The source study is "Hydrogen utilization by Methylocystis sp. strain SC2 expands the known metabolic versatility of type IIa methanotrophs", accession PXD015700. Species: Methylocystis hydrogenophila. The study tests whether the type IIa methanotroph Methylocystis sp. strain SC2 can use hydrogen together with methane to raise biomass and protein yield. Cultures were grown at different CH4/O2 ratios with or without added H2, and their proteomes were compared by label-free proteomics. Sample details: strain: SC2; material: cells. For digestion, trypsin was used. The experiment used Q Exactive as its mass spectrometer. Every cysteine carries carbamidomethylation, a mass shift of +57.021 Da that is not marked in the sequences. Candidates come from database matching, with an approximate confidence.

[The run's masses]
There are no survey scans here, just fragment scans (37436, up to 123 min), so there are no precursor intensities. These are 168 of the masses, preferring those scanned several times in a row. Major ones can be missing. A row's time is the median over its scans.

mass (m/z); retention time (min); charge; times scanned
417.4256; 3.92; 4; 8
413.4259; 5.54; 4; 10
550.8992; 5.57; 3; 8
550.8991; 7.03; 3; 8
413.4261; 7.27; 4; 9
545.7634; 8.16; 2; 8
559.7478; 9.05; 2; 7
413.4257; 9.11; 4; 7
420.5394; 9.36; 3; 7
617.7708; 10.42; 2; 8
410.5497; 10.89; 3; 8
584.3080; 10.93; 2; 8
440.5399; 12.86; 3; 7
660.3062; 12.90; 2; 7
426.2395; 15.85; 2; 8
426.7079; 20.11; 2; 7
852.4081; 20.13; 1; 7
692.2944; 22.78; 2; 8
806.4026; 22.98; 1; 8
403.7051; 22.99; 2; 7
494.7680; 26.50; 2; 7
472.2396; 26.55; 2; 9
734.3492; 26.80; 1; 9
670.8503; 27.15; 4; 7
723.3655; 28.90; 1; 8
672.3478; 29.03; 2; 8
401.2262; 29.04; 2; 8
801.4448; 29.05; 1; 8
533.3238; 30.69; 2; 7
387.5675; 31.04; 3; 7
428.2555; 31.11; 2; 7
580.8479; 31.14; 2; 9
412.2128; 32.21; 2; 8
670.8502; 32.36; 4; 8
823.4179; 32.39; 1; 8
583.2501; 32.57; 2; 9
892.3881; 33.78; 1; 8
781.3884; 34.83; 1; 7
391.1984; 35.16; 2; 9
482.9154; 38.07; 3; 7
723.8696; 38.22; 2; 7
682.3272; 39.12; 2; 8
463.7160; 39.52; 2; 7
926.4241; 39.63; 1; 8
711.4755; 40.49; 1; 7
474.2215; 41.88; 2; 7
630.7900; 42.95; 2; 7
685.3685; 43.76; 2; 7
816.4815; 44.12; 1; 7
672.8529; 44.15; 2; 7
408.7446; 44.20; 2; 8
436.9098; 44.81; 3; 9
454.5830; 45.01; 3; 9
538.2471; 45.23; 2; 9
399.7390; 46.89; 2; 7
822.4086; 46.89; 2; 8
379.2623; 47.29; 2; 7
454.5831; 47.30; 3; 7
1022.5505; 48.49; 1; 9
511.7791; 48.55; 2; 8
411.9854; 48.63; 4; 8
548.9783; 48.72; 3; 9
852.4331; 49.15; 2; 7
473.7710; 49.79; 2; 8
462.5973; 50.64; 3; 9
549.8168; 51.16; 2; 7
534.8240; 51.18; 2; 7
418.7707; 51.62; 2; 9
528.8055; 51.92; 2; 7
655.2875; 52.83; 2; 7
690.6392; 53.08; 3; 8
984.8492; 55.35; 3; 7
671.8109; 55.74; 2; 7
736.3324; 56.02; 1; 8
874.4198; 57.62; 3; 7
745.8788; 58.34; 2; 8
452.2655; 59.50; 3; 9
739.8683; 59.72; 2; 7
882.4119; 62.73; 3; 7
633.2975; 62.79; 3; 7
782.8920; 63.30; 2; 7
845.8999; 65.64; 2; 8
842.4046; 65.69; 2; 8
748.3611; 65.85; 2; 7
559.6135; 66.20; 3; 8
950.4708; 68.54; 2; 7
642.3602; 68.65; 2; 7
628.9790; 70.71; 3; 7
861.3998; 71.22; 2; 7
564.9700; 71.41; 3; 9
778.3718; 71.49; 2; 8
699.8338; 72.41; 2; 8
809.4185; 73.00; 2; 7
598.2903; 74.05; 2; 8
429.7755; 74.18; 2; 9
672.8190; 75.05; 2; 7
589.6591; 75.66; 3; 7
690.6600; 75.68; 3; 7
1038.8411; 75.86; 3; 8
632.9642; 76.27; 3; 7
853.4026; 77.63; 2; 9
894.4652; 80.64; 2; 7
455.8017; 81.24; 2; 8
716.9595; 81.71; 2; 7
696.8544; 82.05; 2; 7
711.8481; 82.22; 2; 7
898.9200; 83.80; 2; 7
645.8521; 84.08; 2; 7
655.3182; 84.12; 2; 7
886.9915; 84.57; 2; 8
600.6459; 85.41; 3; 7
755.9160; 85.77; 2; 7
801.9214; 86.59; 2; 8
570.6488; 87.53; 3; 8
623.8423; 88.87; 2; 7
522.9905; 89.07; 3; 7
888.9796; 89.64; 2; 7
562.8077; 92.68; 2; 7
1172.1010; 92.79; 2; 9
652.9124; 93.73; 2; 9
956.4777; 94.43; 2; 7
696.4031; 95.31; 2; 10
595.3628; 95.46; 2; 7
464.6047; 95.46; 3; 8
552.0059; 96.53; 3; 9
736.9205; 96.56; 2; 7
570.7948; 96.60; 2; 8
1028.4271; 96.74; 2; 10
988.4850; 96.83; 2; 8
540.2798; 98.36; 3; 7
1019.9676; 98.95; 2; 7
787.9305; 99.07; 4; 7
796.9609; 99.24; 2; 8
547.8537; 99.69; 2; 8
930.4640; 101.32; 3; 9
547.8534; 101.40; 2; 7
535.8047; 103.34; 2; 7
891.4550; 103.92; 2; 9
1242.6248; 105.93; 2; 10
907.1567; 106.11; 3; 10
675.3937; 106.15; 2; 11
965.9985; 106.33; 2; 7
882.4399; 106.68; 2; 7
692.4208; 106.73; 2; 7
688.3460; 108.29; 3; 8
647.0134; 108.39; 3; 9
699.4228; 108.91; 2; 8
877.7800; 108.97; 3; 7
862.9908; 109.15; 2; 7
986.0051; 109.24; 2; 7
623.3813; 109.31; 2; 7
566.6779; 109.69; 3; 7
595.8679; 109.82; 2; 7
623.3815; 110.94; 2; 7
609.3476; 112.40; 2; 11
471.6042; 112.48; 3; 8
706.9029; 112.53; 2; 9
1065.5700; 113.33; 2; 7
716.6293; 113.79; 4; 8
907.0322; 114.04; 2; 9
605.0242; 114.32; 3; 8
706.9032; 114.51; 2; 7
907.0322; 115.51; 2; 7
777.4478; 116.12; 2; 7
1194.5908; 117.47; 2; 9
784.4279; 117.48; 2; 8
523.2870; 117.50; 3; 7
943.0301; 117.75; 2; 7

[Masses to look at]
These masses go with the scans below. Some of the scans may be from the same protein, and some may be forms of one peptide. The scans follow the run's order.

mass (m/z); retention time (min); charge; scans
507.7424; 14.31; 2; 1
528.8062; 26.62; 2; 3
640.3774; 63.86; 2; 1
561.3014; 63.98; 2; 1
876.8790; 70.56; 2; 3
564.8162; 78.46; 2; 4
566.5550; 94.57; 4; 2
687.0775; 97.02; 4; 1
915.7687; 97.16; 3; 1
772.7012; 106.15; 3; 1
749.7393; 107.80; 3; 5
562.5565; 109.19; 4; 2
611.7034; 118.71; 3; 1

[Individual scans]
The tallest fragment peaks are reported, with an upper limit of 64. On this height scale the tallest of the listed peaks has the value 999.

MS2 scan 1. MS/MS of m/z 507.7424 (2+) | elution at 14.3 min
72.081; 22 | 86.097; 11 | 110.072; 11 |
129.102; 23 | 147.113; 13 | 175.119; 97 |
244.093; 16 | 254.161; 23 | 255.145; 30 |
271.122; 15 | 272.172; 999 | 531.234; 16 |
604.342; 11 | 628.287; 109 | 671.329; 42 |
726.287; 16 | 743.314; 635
ID: DGAMRPDPR
Probability: 99%
Protein: Nitrate transporter (EHO51_13510, A0A3G8M7D6, Methylocystis rosea)
Peak annotations:
72.081; 22 "?" | 86.097; 11 "?" | 110.072; 11 "?" |
129.102; 23 "?" | 147.113; 13 "?" | 175.119; 97 "y1" |
244.093; 16 "b3" | 254.161; 23 "y2-H2O" | 255.145; 30 "y2-NH3" |
271.122; 15 "?" | 272.172; 999 "y2" | 531.234; 16 "b5" |
604.342; 11 "?" | 628.287; 109 "b6" | 671.329; 42 "?" |
726.287; 16 "b7-NH3" | 743.314; 635 "b7"

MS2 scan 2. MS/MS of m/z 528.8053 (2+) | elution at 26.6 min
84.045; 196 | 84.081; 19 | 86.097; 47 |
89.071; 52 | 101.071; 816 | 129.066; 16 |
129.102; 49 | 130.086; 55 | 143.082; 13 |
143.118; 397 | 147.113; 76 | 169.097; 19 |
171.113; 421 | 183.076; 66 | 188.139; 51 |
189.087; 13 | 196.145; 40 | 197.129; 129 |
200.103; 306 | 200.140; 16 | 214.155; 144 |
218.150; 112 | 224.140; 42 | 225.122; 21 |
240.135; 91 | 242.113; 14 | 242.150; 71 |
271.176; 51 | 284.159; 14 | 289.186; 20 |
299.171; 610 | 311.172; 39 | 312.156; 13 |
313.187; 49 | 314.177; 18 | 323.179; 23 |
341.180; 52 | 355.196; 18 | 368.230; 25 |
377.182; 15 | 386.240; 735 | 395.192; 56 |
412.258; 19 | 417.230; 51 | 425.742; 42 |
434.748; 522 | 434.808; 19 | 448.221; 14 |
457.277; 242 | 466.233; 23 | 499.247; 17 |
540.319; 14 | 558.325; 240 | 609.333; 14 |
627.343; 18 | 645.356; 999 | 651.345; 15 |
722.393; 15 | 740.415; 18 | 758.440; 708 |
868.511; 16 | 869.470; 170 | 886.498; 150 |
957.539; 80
ID: unknown

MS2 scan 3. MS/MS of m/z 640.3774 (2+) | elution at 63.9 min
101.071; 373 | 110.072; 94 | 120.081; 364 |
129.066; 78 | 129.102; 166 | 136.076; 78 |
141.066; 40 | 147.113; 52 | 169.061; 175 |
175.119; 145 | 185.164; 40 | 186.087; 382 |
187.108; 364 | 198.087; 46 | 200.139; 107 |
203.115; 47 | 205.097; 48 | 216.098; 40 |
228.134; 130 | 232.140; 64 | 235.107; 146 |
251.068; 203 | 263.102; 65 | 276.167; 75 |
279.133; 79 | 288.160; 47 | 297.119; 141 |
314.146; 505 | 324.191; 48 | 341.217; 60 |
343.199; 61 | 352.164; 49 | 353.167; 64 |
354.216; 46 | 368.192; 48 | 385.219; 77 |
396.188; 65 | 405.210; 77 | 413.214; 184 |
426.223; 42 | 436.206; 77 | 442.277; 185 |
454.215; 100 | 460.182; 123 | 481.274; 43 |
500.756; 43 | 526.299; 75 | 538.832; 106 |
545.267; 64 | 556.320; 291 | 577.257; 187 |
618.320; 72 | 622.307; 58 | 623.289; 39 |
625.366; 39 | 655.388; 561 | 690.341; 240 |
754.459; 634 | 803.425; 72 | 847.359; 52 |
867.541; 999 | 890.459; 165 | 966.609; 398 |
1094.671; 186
ID: GQQVLVVNPIGR
Probability: 99%
Protein: YmdB family metallophosphoesterase (EHO51_12020, A0A3G8M6B4, Methylocystis rosea)
Peak annotations:
101.071; 373 "Q immonium" | 110.072; 94 "?" | 120.081; 364 "?" |
129.066; 78 "?" | 129.102; 166 "?" | 136.076; 78 "?" |
141.066; 40 "?" | 147.113; 52 "?" | 169.061; 175 "b2-NH3" |
175.119; 145 "y1" | 185.164; 40 "?" | 186.087; 382 "b2" |
187.108; 364 "?" | 198.087; 46 "?" | 200.139; 107 "int QV-CO" |
203.115; 47 "?" | 205.097; 48 "?" | 216.098; 40 "?" |
228.134; 130 "int QV" | 232.140; 64 "y2" | 235.107; 146 "?" |
251.068; 203 "?" | 263.102; 65 "?" | 276.167; 75 "?" |
279.133; 79 "?" | 288.160; 47 "?" | 297.119; 141 "b3-NH3" |
314.146; 505 "b3" | 324.191; 48 "?" | 341.217; 60 "int QVL" |
343.199; 61 "?" | 352.164; 49 "?" | 353.167; 64 "?" |
354.216; 46 "?" | 368.192; 48 "?" | 385.219; 77 "a4" |
396.188; 65 "b4-NH3" | 405.210; 77 "?" | 413.214; 184 "b4" |
426.223; 42 "?" | 436.206; 77 "?" | 442.277; 185 "y4" |
454.215; 100 "?" | 460.182; 123 "?" | 481.274; 43 "?" |
500.756; 43 "?" | 526.299; 75 "b5" | 538.832; 106 "?" |
545.267; 64 "?" | 556.320; 291 "y5" | 577.257; 187 "?" |
618.320; 72 "?" | 622.307; 58 "?" | 623.289; 39 "?" |
625.366; 39 "b6" | 655.388; 561 "y6" | 690.341; 240 "?" |
754.459; 634 "y7" | 803.425; 72 "?" | 847.359; 52 "?" |
867.541; 999 "y8" | 890.459; 165 "?" | 966.609; 398 "y9" |
1094.671; 186 "y10"

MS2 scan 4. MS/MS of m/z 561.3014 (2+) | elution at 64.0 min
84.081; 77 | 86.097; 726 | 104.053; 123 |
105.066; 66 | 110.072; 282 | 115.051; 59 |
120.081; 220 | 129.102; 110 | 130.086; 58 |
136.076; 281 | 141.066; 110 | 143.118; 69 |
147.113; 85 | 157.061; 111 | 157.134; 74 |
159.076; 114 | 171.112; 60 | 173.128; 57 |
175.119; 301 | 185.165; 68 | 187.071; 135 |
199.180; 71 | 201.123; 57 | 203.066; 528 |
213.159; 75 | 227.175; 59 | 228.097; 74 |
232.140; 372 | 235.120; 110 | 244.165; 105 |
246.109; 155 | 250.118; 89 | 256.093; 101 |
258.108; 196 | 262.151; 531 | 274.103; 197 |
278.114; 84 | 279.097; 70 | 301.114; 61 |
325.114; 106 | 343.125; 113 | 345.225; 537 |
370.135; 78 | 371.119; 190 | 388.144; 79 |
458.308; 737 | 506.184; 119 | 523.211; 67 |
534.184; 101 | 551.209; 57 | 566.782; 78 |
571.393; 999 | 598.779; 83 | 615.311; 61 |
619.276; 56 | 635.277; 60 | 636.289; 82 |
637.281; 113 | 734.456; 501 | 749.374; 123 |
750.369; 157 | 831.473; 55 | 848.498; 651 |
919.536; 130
ID: SDANYLIIGR
Probability: 99%
Protein: Nitrate transporter (EHO51_13510, A0A3G8M7D6, Methylocystis rosea)
Peak annotations:
84.081; 77 "?" | 86.097; 726 "L/I immonium" | 104.053; 123 "?" |
105.066; 66 "?" | 110.072; 282 "?" | 115.051; 59 "?" |
120.081; 220 "?" | 129.102; 110 "?" | 130.086; 58 "?" |
136.076; 281 "Y immonium" | 141.066; 110 "?" | 143.118; 69 "int IG-CO" |
147.113; 85 "?" | 157.061; 111 "?" | 157.134; 74 "?" |
159.076; 114 "int DA-CO" | 171.112; 60 "int IG" | 173.128; 57 "?" |
175.119; 301 "y1" | 185.165; 68 "?" | 187.071; 135 "int DA" |
199.180; 71 "int LI-CO" | 201.123; 57 "?" | 203.066; 528 "b2" |
213.159; 75 "?" | 227.175; 59 "int LI" | 228.097; 74 "?" |
232.140; 372 "y2" | 235.120; 110 "?" | 244.165; 105 "?" |
246.109; 155 "a3" | 250.118; 89 "int NY-CO" | 256.093; 101 "b3-H2O" |
258.108; 196 "?" | 262.151; 531 "?" | 274.103; 197 "b3" |
278.114; 84 "int NY" | 279.097; 70 "?" | 301.114; 61 "int DAN" |
325.114; 106 "?" | 343.125; 113 "?" | 345.225; 537 "y3" |
370.135; 78 "b4-H2O" | 371.119; 190 "b4-NH3" | 388.144; 79 "b4" |
458.308; 737 "y4" | 506.184; 119 "?" | 523.211; 67 "a5" |
534.184; 101 "b5-NH3" | 551.209; 57 "b5" | 566.782; 78 "?" |
571.393; 999 "y5" | 598.779; 83 "?" | 615.311; 61 "?" |
619.276; 56 "?" | 635.277; 60 "?" | 636.289; 82 "?" |
637.281; 113 "?" | 734.456; 501 "y6" | 749.374; 123 "?" |
750.369; 157 "?" | 831.473; 55 "y7-NH3" | 848.498; 651 "y7" |
919.536; 130 "y8"

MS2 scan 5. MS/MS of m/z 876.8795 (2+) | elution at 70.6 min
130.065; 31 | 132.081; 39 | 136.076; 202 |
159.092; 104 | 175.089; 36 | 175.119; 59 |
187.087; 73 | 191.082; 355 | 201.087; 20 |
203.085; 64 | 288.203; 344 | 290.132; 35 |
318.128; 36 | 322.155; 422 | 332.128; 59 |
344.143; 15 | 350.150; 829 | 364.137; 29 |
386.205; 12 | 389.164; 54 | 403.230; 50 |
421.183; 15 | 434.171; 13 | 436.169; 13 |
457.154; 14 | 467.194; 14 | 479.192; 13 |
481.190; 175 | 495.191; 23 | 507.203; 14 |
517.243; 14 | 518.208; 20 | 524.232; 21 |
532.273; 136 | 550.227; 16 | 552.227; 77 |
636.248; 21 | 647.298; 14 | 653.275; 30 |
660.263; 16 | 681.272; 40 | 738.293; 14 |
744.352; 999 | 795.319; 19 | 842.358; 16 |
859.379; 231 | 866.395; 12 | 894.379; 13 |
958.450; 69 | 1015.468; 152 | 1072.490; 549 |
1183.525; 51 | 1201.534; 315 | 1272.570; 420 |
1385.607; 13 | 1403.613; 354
ID: YWMAEGGVDPDEDLR
Probability: 99%
Protein: Nitrate transporter (EHO51_13510, A0A3G8M7D6, Methylocystis rosea)
Peak annotations:
130.065; 31 "?" | 132.081; 39 "?" | 136.076; 202 "Y immonium" |
159.092; 104 "W immonium" | 175.089; 36 "int MA-CO" | 175.119; 59 "y1" |
187.087; 73 "?" | 191.082; 355 "?" | 201.087; 20 "int AE" |
203.085; 64 "int MA" | 288.203; 344 "y2" | 290.132; 35 "int WM-CO" |
318.128; 36 "int WM" | 322.155; 422 "a2" | 332.128; 59 "int MAE" |
344.143; 15 "?" | 350.150; 829 "b2" | 364.137; 29 "?" |
386.205; 12 "y3-NH3" | 389.164; 54 "int WMA" | 403.230; 50 "y3" |
421.183; 15 "y7-H2O^2" | 434.171; 13 "?" | 436.169; 13 "?" |
457.154; 14 "int DPDE" | 467.194; 14 "?" | 479.192; 13 "?" |
481.190; 175 "b3" | 495.191; 23 "?" | 507.203; 14 "?" |
517.243; 14 "?" | 518.208; 20 "int WMAE" | 524.232; 21 "a4" |
532.273; 136 "y4" | 550.227; 16 "?" | 552.227; 77 "b4" |
636.248; 21 "?" | 647.298; 14 "y5" | 653.275; 30 "a5" |
660.263; 16 "?" | 681.272; 40 "b5" | 738.293; 14 "b6" |
744.352; 999 "y6" | 795.319; 19 "b7" | 842.358; 16 "y7-NH3" |
859.379; 231 "y7" | 866.395; 12 "?" | 894.379; 13 "b8" |
958.450; 69 "y8" | 1015.468; 152 "y9" | 1072.490; 549 "y10" |
1183.525; 51 "y11-H2O" | 1201.534; 315 "y11" | 1272.570; 420 "y12" |
1385.607; 13 "y13-H2O" | 1403.613; 354 "y13"

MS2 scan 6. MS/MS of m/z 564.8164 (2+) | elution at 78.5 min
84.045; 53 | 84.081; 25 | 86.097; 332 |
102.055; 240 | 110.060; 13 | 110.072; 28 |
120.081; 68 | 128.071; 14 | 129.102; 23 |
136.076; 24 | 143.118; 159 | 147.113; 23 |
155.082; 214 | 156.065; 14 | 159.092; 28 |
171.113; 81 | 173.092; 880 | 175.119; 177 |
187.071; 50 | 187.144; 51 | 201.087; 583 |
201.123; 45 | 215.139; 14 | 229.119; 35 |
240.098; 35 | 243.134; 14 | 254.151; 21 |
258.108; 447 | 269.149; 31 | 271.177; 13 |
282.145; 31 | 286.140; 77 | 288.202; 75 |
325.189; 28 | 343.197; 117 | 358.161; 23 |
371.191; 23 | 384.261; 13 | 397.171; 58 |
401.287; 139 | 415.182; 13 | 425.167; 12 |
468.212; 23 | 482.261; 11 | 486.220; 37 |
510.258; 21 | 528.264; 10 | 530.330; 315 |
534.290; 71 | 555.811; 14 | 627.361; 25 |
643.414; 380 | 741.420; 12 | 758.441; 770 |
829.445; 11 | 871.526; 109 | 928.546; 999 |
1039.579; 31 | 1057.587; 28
ID: no confident match

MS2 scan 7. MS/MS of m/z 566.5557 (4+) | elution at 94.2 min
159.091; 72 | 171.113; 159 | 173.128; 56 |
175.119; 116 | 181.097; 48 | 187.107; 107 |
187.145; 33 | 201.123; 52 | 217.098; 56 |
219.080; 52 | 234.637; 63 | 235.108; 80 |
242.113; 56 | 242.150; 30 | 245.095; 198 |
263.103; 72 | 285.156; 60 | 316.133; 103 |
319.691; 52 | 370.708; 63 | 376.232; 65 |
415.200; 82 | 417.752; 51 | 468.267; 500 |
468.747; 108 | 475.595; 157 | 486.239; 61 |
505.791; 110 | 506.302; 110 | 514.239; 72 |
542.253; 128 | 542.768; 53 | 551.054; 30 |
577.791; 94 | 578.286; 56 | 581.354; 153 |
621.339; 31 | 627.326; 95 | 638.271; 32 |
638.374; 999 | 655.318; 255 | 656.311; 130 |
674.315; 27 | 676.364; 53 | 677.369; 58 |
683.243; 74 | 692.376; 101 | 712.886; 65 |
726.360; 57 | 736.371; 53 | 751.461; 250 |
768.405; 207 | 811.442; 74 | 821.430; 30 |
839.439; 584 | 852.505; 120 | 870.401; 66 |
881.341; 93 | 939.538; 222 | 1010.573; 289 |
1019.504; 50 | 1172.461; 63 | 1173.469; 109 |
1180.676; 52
ID: FDAAHLLAPM[+15.9949]AVASTLGLGHVR
Probability: 99%
Protein: Nitrate transporter (EHO51_13510, A0A3G8M7D6, Methylocystis rosea)
Peak annotations:
159.091; 72 "?" | 171.113; 159 "int AV" | 173.128; 56 "?" |
175.119; 116 "y1" | 181.097; 48 "?" | 187.107; 107 "?" |
187.145; 33 "?" | 201.123; 52 "?" | 217.098; 56 "?" |
219.080; 52 "int M[+15.9949]A" | 234.637; 63 "y4^2" | 235.108; 80 "a2" |
242.113; 56 "?" | 242.150; 30 "int AVA" | 245.095; 198 "b2-H2O" |
263.103; 72 "b2" | 285.156; 60 "?" | 316.133; 103 "b3-H2O" |
319.691; 52 "y6^2" | 370.708; 63 "?" | 376.232; 65 "y7^2" |
415.200; 82 "int PM[+15.9949]AV" | 417.752; 51 "y8-H2O^2" | 468.267; 500 "y4" |
468.747; 108 "b9^2" | 475.595; 157 "y14^3" | 486.239; 61 "int PM[+15.9949]AVA" |
505.791; 110 "y10^2" | 506.302; 110 "?" | 514.239; 72 "?" |
542.253; 128 "?" | 542.768; 53 "?" | 551.054; 30 "?" |
577.791; 94 "b11^2" | 578.286; 56 "?" | 581.354; 153 "y5" |
621.339; 31 "?" | 627.326; 95 "b12^2" | 638.271; 32 "?" |
638.374; 999 "y6" | 655.318; 255 "b6" | 656.311; 130 "?" |
674.315; 27 "?" | 676.364; 53 "?" | 677.369; 58 "?" |
683.243; 74 "?" | 692.376; 101 "?" | 712.886; 65 "y14^2" |
726.360; 57 "?" | 736.371; 53 "?" | 751.461; 250 "y7" |
768.405; 207 "b7" | 811.442; 74 "a8" | 821.430; 30 "b8-H2O" |
839.439; 584 "b8" | 852.505; 120 "y8" | 870.401; 66 "?" |
881.341; 93 "?" | 939.538; 222 "y9" | 1010.573; 289 "y10" |
1019.504; 50 "?" | 1172.461; 63 "?" | 1173.469; 109 "?" |
1180.676; 52 "y12"

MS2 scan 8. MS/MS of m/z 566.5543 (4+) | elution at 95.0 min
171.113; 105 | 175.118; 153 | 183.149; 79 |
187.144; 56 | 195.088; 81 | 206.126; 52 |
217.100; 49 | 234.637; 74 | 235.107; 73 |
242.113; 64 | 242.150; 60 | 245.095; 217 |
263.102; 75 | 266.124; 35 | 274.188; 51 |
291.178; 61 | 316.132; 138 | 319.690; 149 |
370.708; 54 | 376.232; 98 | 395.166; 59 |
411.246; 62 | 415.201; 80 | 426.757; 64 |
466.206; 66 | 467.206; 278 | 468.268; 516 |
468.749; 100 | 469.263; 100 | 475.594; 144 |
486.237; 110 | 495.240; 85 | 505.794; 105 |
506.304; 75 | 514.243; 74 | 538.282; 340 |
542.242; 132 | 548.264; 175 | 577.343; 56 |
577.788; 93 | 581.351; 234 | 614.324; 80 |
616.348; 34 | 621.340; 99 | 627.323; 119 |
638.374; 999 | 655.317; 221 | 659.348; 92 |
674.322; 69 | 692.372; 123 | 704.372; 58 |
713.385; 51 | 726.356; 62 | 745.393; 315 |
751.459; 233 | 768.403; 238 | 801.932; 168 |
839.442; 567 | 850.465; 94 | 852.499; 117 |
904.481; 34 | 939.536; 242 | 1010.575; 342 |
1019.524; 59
The same precursor as scan 7. Recurring here: scan 7's y6^2, y7, y7^2, y8, y9, y10, y10^2 and y14^3.
ID: FDAAHLLAPM[+15.9949]AVASTLGLGHVR
Probability: 99%
Protein: Nitrate transporter (EHO51_13510, A0A3G8M7D6, Methylocystis rosea)
Peak annotations:
171.113; 105 "int AV" | 175.118; 153 "y1" | 183.149; 79 "?" |
187.144; 56 "?" | 195.088; 81 "int GH" | 206.126; 52 "y3^2" |
217.100; 49 "?" | 234.637; 74 "y4^2" | 235.107; 73 "a2" |
242.113; 64 "?" | 242.150; 60 "int AVA" | 245.095; 217 "b2-H2O" |
263.102; 75 "b2" | 266.124; 35 "?" | 274.188; 51 "y2" |
291.178; 61 "y5^2" | 316.132; 138 "b3-H2O" | 319.690; 149 "y6^2" |
370.708; 54 "?" | 376.232; 98 "y7^2" | 395.166; 59 "int DAAH" |
411.246; 62 "y3" | 415.201; 80 "int PM[+15.9949]AV" | 426.757; 64 "y8^2" |
466.206; 66 "?" | 467.206; 278 "?" | 468.268; 516 "y4" |
468.749; 100 "b9^2" | 469.263; 100 "?" | 475.594; 144 "y14^3" |
486.237; 110 "int PM[+15.9949]AVA" | 495.240; 85 "?" | 505.794; 105 "y10^2" |
506.304; 75 "?" | 514.243; 74 "a5" | 538.282; 340 "?" |
542.242; 132 "b5" | 548.264; 175 "?" | 577.343; 56 "?" |
577.788; 93 "b11^2" | 581.351; 234 "y5" | 614.324; 80 "?" |
616.348; 34 "?" | 621.340; 99 "y6-NH3" | 627.323; 119 "b12^2" |
638.374; 999 "y6" | 655.317; 221 "b6" | 659.348; 92 "?" |
674.322; 69 "?" | 692.372; 123 "?" | 704.372; 58 "y14-NH3^2" |
713.385; 51 "?" | 726.356; 62 "?" | 745.393; 315 "?" |
751.459; 233 "y7" | 768.403; 238 "b7" | 801.932; 168 "?" |
839.442; 567 "b8" | 850.465; 94 "?" | 852.499; 117 "y8" |
904.481; 34 "?" | 939.536; 242 "y9" | 1010.575; 342 "y10" |
1019.524; 59 "b10-CH4SO"

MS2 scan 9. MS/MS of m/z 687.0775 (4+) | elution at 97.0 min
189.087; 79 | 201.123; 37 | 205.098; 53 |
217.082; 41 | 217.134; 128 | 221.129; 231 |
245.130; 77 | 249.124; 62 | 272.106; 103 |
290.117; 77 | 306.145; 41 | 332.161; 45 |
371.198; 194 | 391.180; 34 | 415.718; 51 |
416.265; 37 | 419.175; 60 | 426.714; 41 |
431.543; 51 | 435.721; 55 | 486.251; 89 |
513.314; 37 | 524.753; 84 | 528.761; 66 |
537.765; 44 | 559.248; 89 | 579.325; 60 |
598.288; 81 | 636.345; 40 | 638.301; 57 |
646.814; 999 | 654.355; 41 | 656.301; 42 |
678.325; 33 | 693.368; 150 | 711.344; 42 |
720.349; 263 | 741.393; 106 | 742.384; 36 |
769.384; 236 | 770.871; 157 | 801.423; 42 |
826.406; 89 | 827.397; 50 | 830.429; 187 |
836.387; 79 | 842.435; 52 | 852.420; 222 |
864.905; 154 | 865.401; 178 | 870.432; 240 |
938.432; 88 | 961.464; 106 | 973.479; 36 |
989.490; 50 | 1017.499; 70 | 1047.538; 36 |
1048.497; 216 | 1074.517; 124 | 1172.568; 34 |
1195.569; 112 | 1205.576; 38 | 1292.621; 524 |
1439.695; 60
ID: AEGREP[+15.9949]LTFGMTFPFSMHNYQLR
Probability: 99%
Protein: Nitrate transporter (EHO51_13510, A0A3G8M7D6, Methylocystis rosea)
Peak annotations:
189.087; 79 "?" | 201.123; 37 "?" | 205.098; 53 "int FG" |
217.082; 41 "?" | 217.134; 128 "int FP-CO" | 221.129; 231 "int TF-CO" |
245.130; 77 "int FP" | 249.124; 62 "int TF" | 272.106; 103 "int GMT-H2O" |
290.117; 77 "int GMT" | 306.145; 41 "int TFG" | 332.161; 45 "int PFS" |
371.198; 194 "?" | 391.180; 34 "?" | 415.718; 51 "y6^2" |
416.265; 37 "y3" | 419.175; 60 "?" | 426.714; 41 "b8-H2O^2" |
431.543; 51 "y10^3" | 435.721; 55 "b8^2" | 486.251; 89 "?" |
513.314; 37 "?" | 524.753; 84 "y8^2" | 528.761; 66 "b10-H2O^2" |
537.765; 44 "b10^2" | 559.248; 89 "?" | 579.325; 60 "y4" |
598.288; 81 "y9^2" | 636.345; 40 "?" | 638.301; 57 "?" |
646.814; 999 "y10^2" | 654.355; 41 "?" | 656.301; 42 "b6" |
678.325; 33 "?" | 693.368; 150 "y5" | 711.344; 42 "y11-H2O^2" |
720.349; 263 "y11^2" | 741.393; 106 "a7" | 742.384; 36 "?" |
769.384; 236 "b7" | 770.871; 157 "y12^2" | 801.423; 42 "?" |
826.406; 89 "?" | 827.397; 50 "y13-H2O^2" | 830.429; 187 "y6" |
836.387; 79 "y13^2" | 842.435; 52 "a8" | 852.420; 222 "b8-H2O" |
864.905; 154 "y14^2" | 865.401; 178 "y14^2 M+1" | 870.432; 240 "b8" |
938.432; 88 "y15^2" | 961.464; 106 "y7" | 973.479; 36 "?" |
989.490; 50 "?" | 1017.499; 70 "b9" | 1047.538; 36 "?" |
1048.497; 216 "y8" | 1074.517; 124 "b10" | 1172.568; 34 "?" |
1195.569; 112 "y9" | 1205.576; 38 "b11" | 1292.621; 524 "y10" |
1439.695; 60 "y11"

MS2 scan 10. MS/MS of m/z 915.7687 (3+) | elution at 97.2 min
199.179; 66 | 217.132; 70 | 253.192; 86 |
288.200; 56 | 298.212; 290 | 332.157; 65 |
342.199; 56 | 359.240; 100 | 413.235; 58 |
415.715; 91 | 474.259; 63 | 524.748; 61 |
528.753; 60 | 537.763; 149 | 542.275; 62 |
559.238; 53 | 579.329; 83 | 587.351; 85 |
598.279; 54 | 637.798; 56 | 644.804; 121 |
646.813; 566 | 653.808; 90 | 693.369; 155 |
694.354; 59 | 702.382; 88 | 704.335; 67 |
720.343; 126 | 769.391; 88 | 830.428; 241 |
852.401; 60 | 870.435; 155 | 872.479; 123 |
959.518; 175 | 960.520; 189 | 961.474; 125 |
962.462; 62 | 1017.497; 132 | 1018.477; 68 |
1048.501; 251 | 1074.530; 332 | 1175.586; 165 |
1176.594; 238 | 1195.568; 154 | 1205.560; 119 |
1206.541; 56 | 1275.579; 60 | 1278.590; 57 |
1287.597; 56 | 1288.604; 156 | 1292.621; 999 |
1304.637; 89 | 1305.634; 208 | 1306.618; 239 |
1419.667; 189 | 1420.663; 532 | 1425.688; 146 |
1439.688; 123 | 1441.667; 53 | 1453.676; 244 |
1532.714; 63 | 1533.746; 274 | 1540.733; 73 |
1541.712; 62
Same neutral mass as scan 9, at another charge and at about the same time. The peaks in common include that scan's y8, y8^2, y9, y9^2, y10, y10^2, y11 and y11^2.
ID: AEGREP[+15.9949]LTFGMTFPFSMHNYQLR
Probability: 98%
Protein: Nitrate transporter (EHO51_13510, A0A3G8M7D6, Methylocystis rosea)
Peak annotations:
199.179; 66 "?" | 217.132; 70 "?" | 253.192; 86 "?" |
288.200; 56 "y2" | 298.212; 290 "?" | 332.157; 65 "?" |
342.199; 56 "?" | 359.240; 100 "?" | 413.235; 58 "?" |
415.715; 91 "y6^2" | 474.259; 63 "?" | 524.748; 61 "y8^2" |
528.753; 60 "b10-H2O^2" | 537.763; 149 "b10^2" | 542.275; 62 "?" |
559.238; 53 "?" | 579.329; 83 "y4" | 587.351; 85 "?" |
598.279; 54 "y9^2" | 637.798; 56 "y10-H2O^2" | 644.804; 121 "b12-H2O^2" |
646.813; 566 "y10^2" | 653.808; 90 "b12^2" | 693.369; 155 "y5" |
694.354; 59 "?" | 702.382; 88 "?" | 704.335; 67 "?" |
720.343; 126 "y11^2" | 769.391; 88 "b7" | 830.428; 241 "y6" |
852.401; 60 "?" | 870.435; 155 "b8" | 872.479; 123 "?" |
959.518; 175 "?" | 960.520; 189 "?" | 961.474; 125 "y7" |
962.462; 62 "?" | 1017.497; 132 "b9" | 1018.477; 68 "?" |
1048.501; 251 "y8" | 1074.530; 332 "b10" | 1175.586; 165 "?" |
1176.594; 238 "?" | 1195.568; 154 "y9" | 1205.560; 119 "b11" |
1206.541; 56 "?" | 1275.579; 60 "y10-NH3" | 1278.590; 57 "?" |
1287.597; 56 "?" | 1288.604; 156 "b12-H2O" | 1292.621; 999 "y10" |
1304.637; 89 "?" | 1305.634; 208 "?" | 1306.618; 239 "b12" |
1419.667; 189 "?" | 1420.663; 532 "?" | 1425.688; 146 "a13" |
1439.688; 123 "y11" | 1441.667; 53 "?" | 1453.676; 244 "b13" |
1532.714; 63 "b14-H2O" | 1533.746; 274 "?" | 1540.733; 73 "y12" |
1541.712; 62 "?"
Likely also present: LAILDETDSGLDIDALR [z=2] - b3 298.21, y3 359.24, y5 587.35, y6 702.38, y8 872.48, y9 959.52, y11 1175.59, y12 1304.64, y13 1419.67

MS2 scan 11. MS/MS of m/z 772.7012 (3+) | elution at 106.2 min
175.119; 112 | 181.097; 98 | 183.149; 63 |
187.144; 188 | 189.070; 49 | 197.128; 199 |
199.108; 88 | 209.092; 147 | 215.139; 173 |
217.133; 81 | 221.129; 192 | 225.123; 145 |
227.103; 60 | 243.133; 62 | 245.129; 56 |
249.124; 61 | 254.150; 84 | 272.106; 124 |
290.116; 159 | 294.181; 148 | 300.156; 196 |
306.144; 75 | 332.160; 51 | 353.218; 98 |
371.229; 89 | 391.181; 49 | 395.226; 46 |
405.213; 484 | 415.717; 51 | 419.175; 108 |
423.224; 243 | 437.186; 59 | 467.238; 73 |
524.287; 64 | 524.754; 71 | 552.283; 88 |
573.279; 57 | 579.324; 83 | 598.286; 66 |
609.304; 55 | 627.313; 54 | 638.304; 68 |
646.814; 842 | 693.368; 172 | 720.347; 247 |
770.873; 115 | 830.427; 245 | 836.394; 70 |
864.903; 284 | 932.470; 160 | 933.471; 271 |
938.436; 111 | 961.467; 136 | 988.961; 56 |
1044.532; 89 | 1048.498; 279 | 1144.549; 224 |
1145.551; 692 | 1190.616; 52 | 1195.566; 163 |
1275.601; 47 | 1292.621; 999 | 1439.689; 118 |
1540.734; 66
Compared with scan 9, this peptide measures about 429.20 Da lighter. Recurring here: that scan's y10, y10^2, y11, y11^2, y12^2, y13^2, y14^2 and y15^2. Moved by the same mass: scan 9's b6 to 227.10 (b2 here).
ID: EPLTFGMTFPFSMHNYQLR
Probability: 99%
Protein: Nitrate transporter (EHO51_13510, A0A3G8M7D6, Methylocystis rosea)
Peak annotations:
175.119; 112 "y1" | 181.097; 98 "?" | 183.149; 63 "?" |
187.144; 188 "int LT-CO" | 189.070; 49 "int GM" | 197.128; 199 "int LT-H2O" |
199.108; 88 "a2" | 209.092; 147 "b2-H2O" | 215.139; 173 "int LT" |
217.133; 81 "int FP-CO" | 221.129; 192 "int TF-CO" | 225.123; 145 "?" |
227.103; 60 "b2" | 243.133; 62 "?" | 245.129; 56 "int FP" |
249.124; 61 "int TF" | 254.150; 84 "?" | 272.106; 124 "int GMT-H2O" |
290.116; 159 "int GMT" | 294.181; 148 "?" | 300.156; 196 "?" |
306.144; 75 "int TFG" | 332.160; 51 "int PFS" | 353.218; 98 "?" |
371.229; 89 "?" | 391.181; 49 "?" | 395.226; 46 "?" |
405.213; 484 "int YQL" | 415.717; 51 "y6^2" | 419.175; 108 "?" |
423.224; 243 "b4-H2O" | 437.186; 59 "int TFGM" | 467.238; 73 "?" |
524.287; 64 "?" | 524.754; 71 "y8^2" | 552.283; 88 "?" |
573.279; 57 "?" | 579.324; 83 "y4" | 598.286; 66 "y9^2" |
609.304; 55 "?" | 627.313; 54 "b6-H2O" | 638.304; 68 "y10-NH3^2" |
646.814; 842 "y10^2" | 693.368; 172 "y5" | 720.347; 247 "y11^2" |
770.873; 115 "y12^2" | 830.427; 245 "y6" | 836.394; 70 "y13^2" |
864.903; 284 "y14^2" | 932.470; 160 "?" | 933.471; 271 "?" |
938.436; 111 "y15^2" | 961.467; 136 "y7" | 988.961; 56 "y16^2" |
1044.532; 89 "?" | 1048.498; 279 "y8" | 1144.549; 224 "?" |
1145.551; 692 "?" | 1190.616; 52 "?" | 1195.566; 163 "y9" |
1275.601; 47 "y10-NH3" | 1292.621; 999 "y10" | 1439.689; 118 "y11" |
1540.734; 66 "y12"

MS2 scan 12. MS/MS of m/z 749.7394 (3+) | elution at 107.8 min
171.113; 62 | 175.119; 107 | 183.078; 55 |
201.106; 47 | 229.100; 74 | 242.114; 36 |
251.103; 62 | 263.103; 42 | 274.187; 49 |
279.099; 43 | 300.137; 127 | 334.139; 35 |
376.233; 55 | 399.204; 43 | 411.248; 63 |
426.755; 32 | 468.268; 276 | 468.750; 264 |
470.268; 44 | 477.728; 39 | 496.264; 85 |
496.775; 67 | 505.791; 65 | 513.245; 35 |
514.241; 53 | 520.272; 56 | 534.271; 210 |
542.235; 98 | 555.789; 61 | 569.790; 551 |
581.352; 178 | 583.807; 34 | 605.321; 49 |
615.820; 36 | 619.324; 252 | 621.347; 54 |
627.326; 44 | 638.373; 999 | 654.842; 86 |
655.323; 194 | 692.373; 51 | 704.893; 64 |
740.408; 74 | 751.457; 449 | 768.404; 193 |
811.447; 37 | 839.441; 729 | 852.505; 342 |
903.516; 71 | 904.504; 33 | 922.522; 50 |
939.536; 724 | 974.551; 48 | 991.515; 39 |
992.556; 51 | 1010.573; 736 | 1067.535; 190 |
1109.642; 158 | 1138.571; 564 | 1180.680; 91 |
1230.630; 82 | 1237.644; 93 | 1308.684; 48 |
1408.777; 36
Compared with scan 8, this peptide measures about 15.99 Da lighter. Recurring here: that scan's y6, y7, y7^2, y8, y8^2, y9, y10 and y10^2. Moved by the same mass, divided by the ion's charge: scan 8's b11^2 to 569.79, b12^2 to 619.32.
ID: FDAAHLLAPMAVASTLGLGHVR
Probability: 99%
Protein: Nitrate transporter (EHO51_13510, A0A3G8M7D6, Methylocystis rosea)
Peak annotations:
171.113; 62 "int AV" | 175.119; 107 "y1" | 183.078; 55 "?" |
201.106; 47 "int PM-CO" | 229.100; 74 "int PM" | 242.114; 36 "?" |
251.103; 62 "?" | 263.103; 42 "b2" | 274.187; 49 "y2" |
279.099; 43 "?" | 300.137; 127 "int APM" | 334.139; 35 "b3" |
376.233; 55 "y7^2" | 399.204; 43 "int PMAV" | 411.248; 63 "y3" |
426.755; 32 "y8^2" | 468.268; 276 "y4" | 468.750; 264 "b9^2" |
470.268; 44 "y9^2" | 477.728; 39 "?" | 496.264; 85 "?" |
496.775; 67 "?" | 505.791; 65 "y10^2" | 513.245; 35 "?" |
514.241; 53 "a5" | 520.272; 56 "?" | 534.271; 210 "b10^2" |
542.235; 98 "b5" | 555.789; 61 "?" | 569.790; 551 "b11^2" |
581.352; 178 "y5" | 583.807; 34 "?" | 605.321; 49 "?" |
615.820; 36 "?" | 619.324; 252 "b12^2" | 621.347; 54 "y6-NH3" |
627.326; 44 "a6" | 638.373; 999 "y6" | 654.842; 86 "b13^2" |
655.323; 194 "b6" | 692.373; 51 "?" | 704.893; 64 "y14^2" |
740.408; 74 "y15^2" | 751.457; 449 "y7" | 768.404; 193 "b7" |
811.447; 37 "a8" | 839.441; 729 "b8" | 852.505; 342 "y8" |
903.516; 71 "?" | 904.504; 33 "?" | 922.522; 50 "?" |
939.536; 724 "y9" | 974.551; 48 "?" | 991.515; 39 "?" |
992.556; 51 "y10-H2O" | 1010.573; 736 "y10" | 1067.535; 190 "b10" |
1109.642; 158 "y11" | 1138.571; 564 "b11" | 1180.680; 91 "y12" |
1230.630; 82 "?" | 1237.644; 93 "b12" | 1308.684; 48 "b13" |
1408.777; 36 "y14"

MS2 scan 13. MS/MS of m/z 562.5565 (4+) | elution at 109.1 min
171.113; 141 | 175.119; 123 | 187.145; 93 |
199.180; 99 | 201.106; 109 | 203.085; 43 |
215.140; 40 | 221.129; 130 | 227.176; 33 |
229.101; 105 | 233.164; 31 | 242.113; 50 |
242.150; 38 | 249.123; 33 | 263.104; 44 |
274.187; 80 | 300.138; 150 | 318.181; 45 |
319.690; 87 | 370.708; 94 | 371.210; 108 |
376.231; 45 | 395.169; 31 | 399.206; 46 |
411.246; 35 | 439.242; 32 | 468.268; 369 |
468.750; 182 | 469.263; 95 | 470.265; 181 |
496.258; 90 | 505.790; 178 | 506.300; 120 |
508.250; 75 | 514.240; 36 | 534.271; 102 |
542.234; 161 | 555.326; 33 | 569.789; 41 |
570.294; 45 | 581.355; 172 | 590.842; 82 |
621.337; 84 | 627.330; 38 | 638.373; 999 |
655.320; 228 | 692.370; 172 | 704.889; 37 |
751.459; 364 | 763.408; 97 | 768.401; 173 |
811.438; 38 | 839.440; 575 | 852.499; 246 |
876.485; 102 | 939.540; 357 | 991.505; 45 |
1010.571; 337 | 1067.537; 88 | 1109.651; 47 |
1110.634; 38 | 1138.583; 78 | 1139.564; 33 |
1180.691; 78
Same neutral mass as scan 12, in a different charge state. Recurring here: scan 12's y7^2, y8, y9, y10, y10^2, y11, y12 and y14^2.
ID: FDAAHLLAPMAVASTLGLGHVR
Probability: 99%
Protein: Nitrate transporter (EHO51_13510, A0A3G8M7D6, Methylocystis rosea)
Peak annotations:
171.113; 141 "int AV" | 175.119; 123 "y1" | 187.145; 93 "int TL-CO" |
199.180; 99 "int LL-CO" | 201.106; 109 "int PM-CO" | 203.085; 43 "int MA" |
215.140; 40 "int TL" | 221.129; 130 "?" | 227.176; 33 "int LL" |
229.101; 105 "int PM" | 233.164; 31 "?" | 242.113; 50 "?" |
242.150; 38 "int AVA" | 249.123; 33 "?" | 263.104; 44 "b2" |
274.187; 80 "y2" | 300.138; 150 "int APM" | 318.181; 45 "?" |
319.690; 87 "y6^2" | 370.708; 94 "?" | 371.210; 108 "?" |
376.231; 45 "y7^2" | 395.169; 31 "int DAAH" | 399.206; 46 "int PMAV" |
411.246; 35 "y3" | 439.242; 32 "?" | 468.268; 369 "y4" |
468.750; 182 "b9^2" | 469.263; 95 "?" | 470.265; 181 "?" |
496.258; 90 "?" | 505.790; 178 "y10^2" | 506.300; 120 "?" |
508.250; 75 "?" | 514.240; 36 "a5" | 534.271; 102 "b10^2" |
542.234; 161 "b5" | 555.326; 33 "y11^2" | 569.789; 41 "b11^2" |
570.294; 45 "b11^2 M+1" | 581.355; 172 "y5" | 590.842; 82 "y12^2" |
621.337; 84 "?" | 627.330; 38 "?" | 638.373; 999 "y6" |
655.320; 228 "b6" | 692.370; 172 "?" | 704.889; 37 "y14^2" |
751.459; 364 "y7" | 763.408; 97 "?" | 768.401; 173 "b7" |
811.438; 38 "?" | 839.440; 575 "b8" | 852.499; 246 "y8" |
876.485; 102 "?" | 939.540; 357 "y9" | 991.505; 45 "?" |
1010.571; 337 "y10" | 1067.537; 88 "b10" | 1109.651; 47 "y11" |
1110.634; 38 "?" | 1138.583; 78 "b11" | 1139.564; 33 "?" |
1180.691; 78 "y12"

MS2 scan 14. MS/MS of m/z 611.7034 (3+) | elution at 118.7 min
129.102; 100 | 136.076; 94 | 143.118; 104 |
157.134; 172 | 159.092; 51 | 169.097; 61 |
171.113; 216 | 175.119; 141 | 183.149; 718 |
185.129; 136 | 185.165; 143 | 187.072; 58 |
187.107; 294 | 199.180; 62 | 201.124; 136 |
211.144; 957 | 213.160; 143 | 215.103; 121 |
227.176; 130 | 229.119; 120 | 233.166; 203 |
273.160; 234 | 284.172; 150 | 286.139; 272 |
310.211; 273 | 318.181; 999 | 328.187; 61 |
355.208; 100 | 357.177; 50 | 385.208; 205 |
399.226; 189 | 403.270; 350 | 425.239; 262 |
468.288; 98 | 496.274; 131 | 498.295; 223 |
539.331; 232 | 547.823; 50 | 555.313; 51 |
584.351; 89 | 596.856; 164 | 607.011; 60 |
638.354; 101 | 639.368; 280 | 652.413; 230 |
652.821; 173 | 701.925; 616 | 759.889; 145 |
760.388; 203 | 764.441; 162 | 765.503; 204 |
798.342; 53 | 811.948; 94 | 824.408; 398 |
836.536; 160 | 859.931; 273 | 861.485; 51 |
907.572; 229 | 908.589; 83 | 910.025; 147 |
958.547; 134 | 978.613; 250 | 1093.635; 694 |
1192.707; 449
ID: IGFIPLVDAAALLIAAHK
Probability: 99%
Protein: Nitrate transporter (EHO51_13510, A0A3G8M7D6, Methylocystis rosea)
Peak annotations:
129.102; 100 "y1-H2O" | 136.076; 94 "?" | 143.118; 104 "a2" |
157.134; 172 "?" | 159.092; 51 "?" | 169.097; 61 "?" |
171.113; 216 "b2" | 175.119; 141 "?" | 183.149; 718 "?" |
185.129; 136 "?" | 185.165; 143 "?" | 187.072; 58 "?" |
187.107; 294 "?" | 199.180; 62 "?" | 201.124; 136 "?" |
211.144; 957 "?" | 213.160; 143 "?" | 215.103; 121 "?" |
227.176; 130 "?" | 229.119; 120 "?" | 233.166; 203 "?" |
273.160; 234 "?" | 284.172; 150 "y2" | 286.139; 272 "int VDA" |
310.211; 273 "int PLV" | 318.181; 999 "b3" | 328.187; 61 "int LVD" |
355.208; 100 "y3" | 357.177; 50 "int VDAA" | 385.208; 205 "?" |
399.226; 189 "int LVDA" | 403.270; 350 "?" | 425.239; 262 "int PLVD" |
468.288; 98 "?" | 496.274; 131 "int PLVDA" | 498.295; 223 "?" |
539.331; 232 "y5" | 547.823; 50 "?" | 555.313; 51 "?" |
584.351; 89 "?" | 596.856; 164 "y12^2" | 607.011; 60 "?" |
638.354; 101 "?" | 639.368; 280 "?" | 652.413; 230 "y6" |
652.821; 173 "?" | 701.925; 616 "y14^2" | 759.889; 145 "?" |
760.388; 203 "?" | 764.441; 162 "?" | 765.503; 204 "y7" |
798.342; 53 "?" | 811.948; 94 "?" | 824.408; 398 "?" |
836.536; 160 "y8" | 859.931; 273 "?" | 861.485; 51 "?" |
907.572; 229 "y9" | 908.589; 83 "?" | 910.025; 147 "?" |
958.547; 134 "?" | 978.613; 250 "y10" | 1093.635; 694 "y11" |
1192.707; 449 "y12"

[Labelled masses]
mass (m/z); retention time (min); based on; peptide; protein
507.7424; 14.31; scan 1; DGAMRPDPR; Nitrate transporter (A0A3G8M7D6)
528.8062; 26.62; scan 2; unknown; -
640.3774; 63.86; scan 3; GQQVLVVNPIGR; YmdB family metallophosphoesterase (A0A3G8M6B4)
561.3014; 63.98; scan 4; SDANYLIIGR; Nitrate transporter (A0A3G8M7D6)
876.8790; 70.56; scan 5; YWMAEGGVDPDEDLR; Nitrate transporter (A0A3G8M7D6)
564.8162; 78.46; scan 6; unknown; -
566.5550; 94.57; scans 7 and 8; FDAAHLLAPM[+15.9949]AVASTLGLGHVR; Nitrate transporter (A0A3G8M7D6)
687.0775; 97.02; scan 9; AEGREP[+15.9949]LTFGMTFPFSMHNYQLR; Nitrate transporter (A0A3G8M7D6)
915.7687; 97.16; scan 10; AEGREP[+15.9949]LTFGMTFPFSMHNYQLR; Nitrate transporter (A0A3G8M7D6)
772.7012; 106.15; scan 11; EPLTFGMTFPFSMHNYQLR; Nitrate transporter (A0A3G8M7D6)
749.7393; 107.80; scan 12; FDAAHLLAPMAVASTLGLGHVR; Nitrate transporter (A0A3G8M7D6)
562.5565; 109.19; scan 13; FDAAHLLAPMAVASTLGLGHVR; Nitrate transporter (A0A3G8M7D6)
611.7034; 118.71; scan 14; IGFIPLVDAAALLIAAHK; Nitrate transporter (A0A3G8M7D6)

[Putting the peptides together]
- Scans 1, 4, 5, 7, 8, 9, 10, 11, 12, 13 and 14: 7 peptides of Nitrate transporter (EHO51_13510, A0A3G8M7D6, Methylocystis rosea). These scans cover residues 9-26, 56-77, 128-165 and 291-309 of its 382 residues.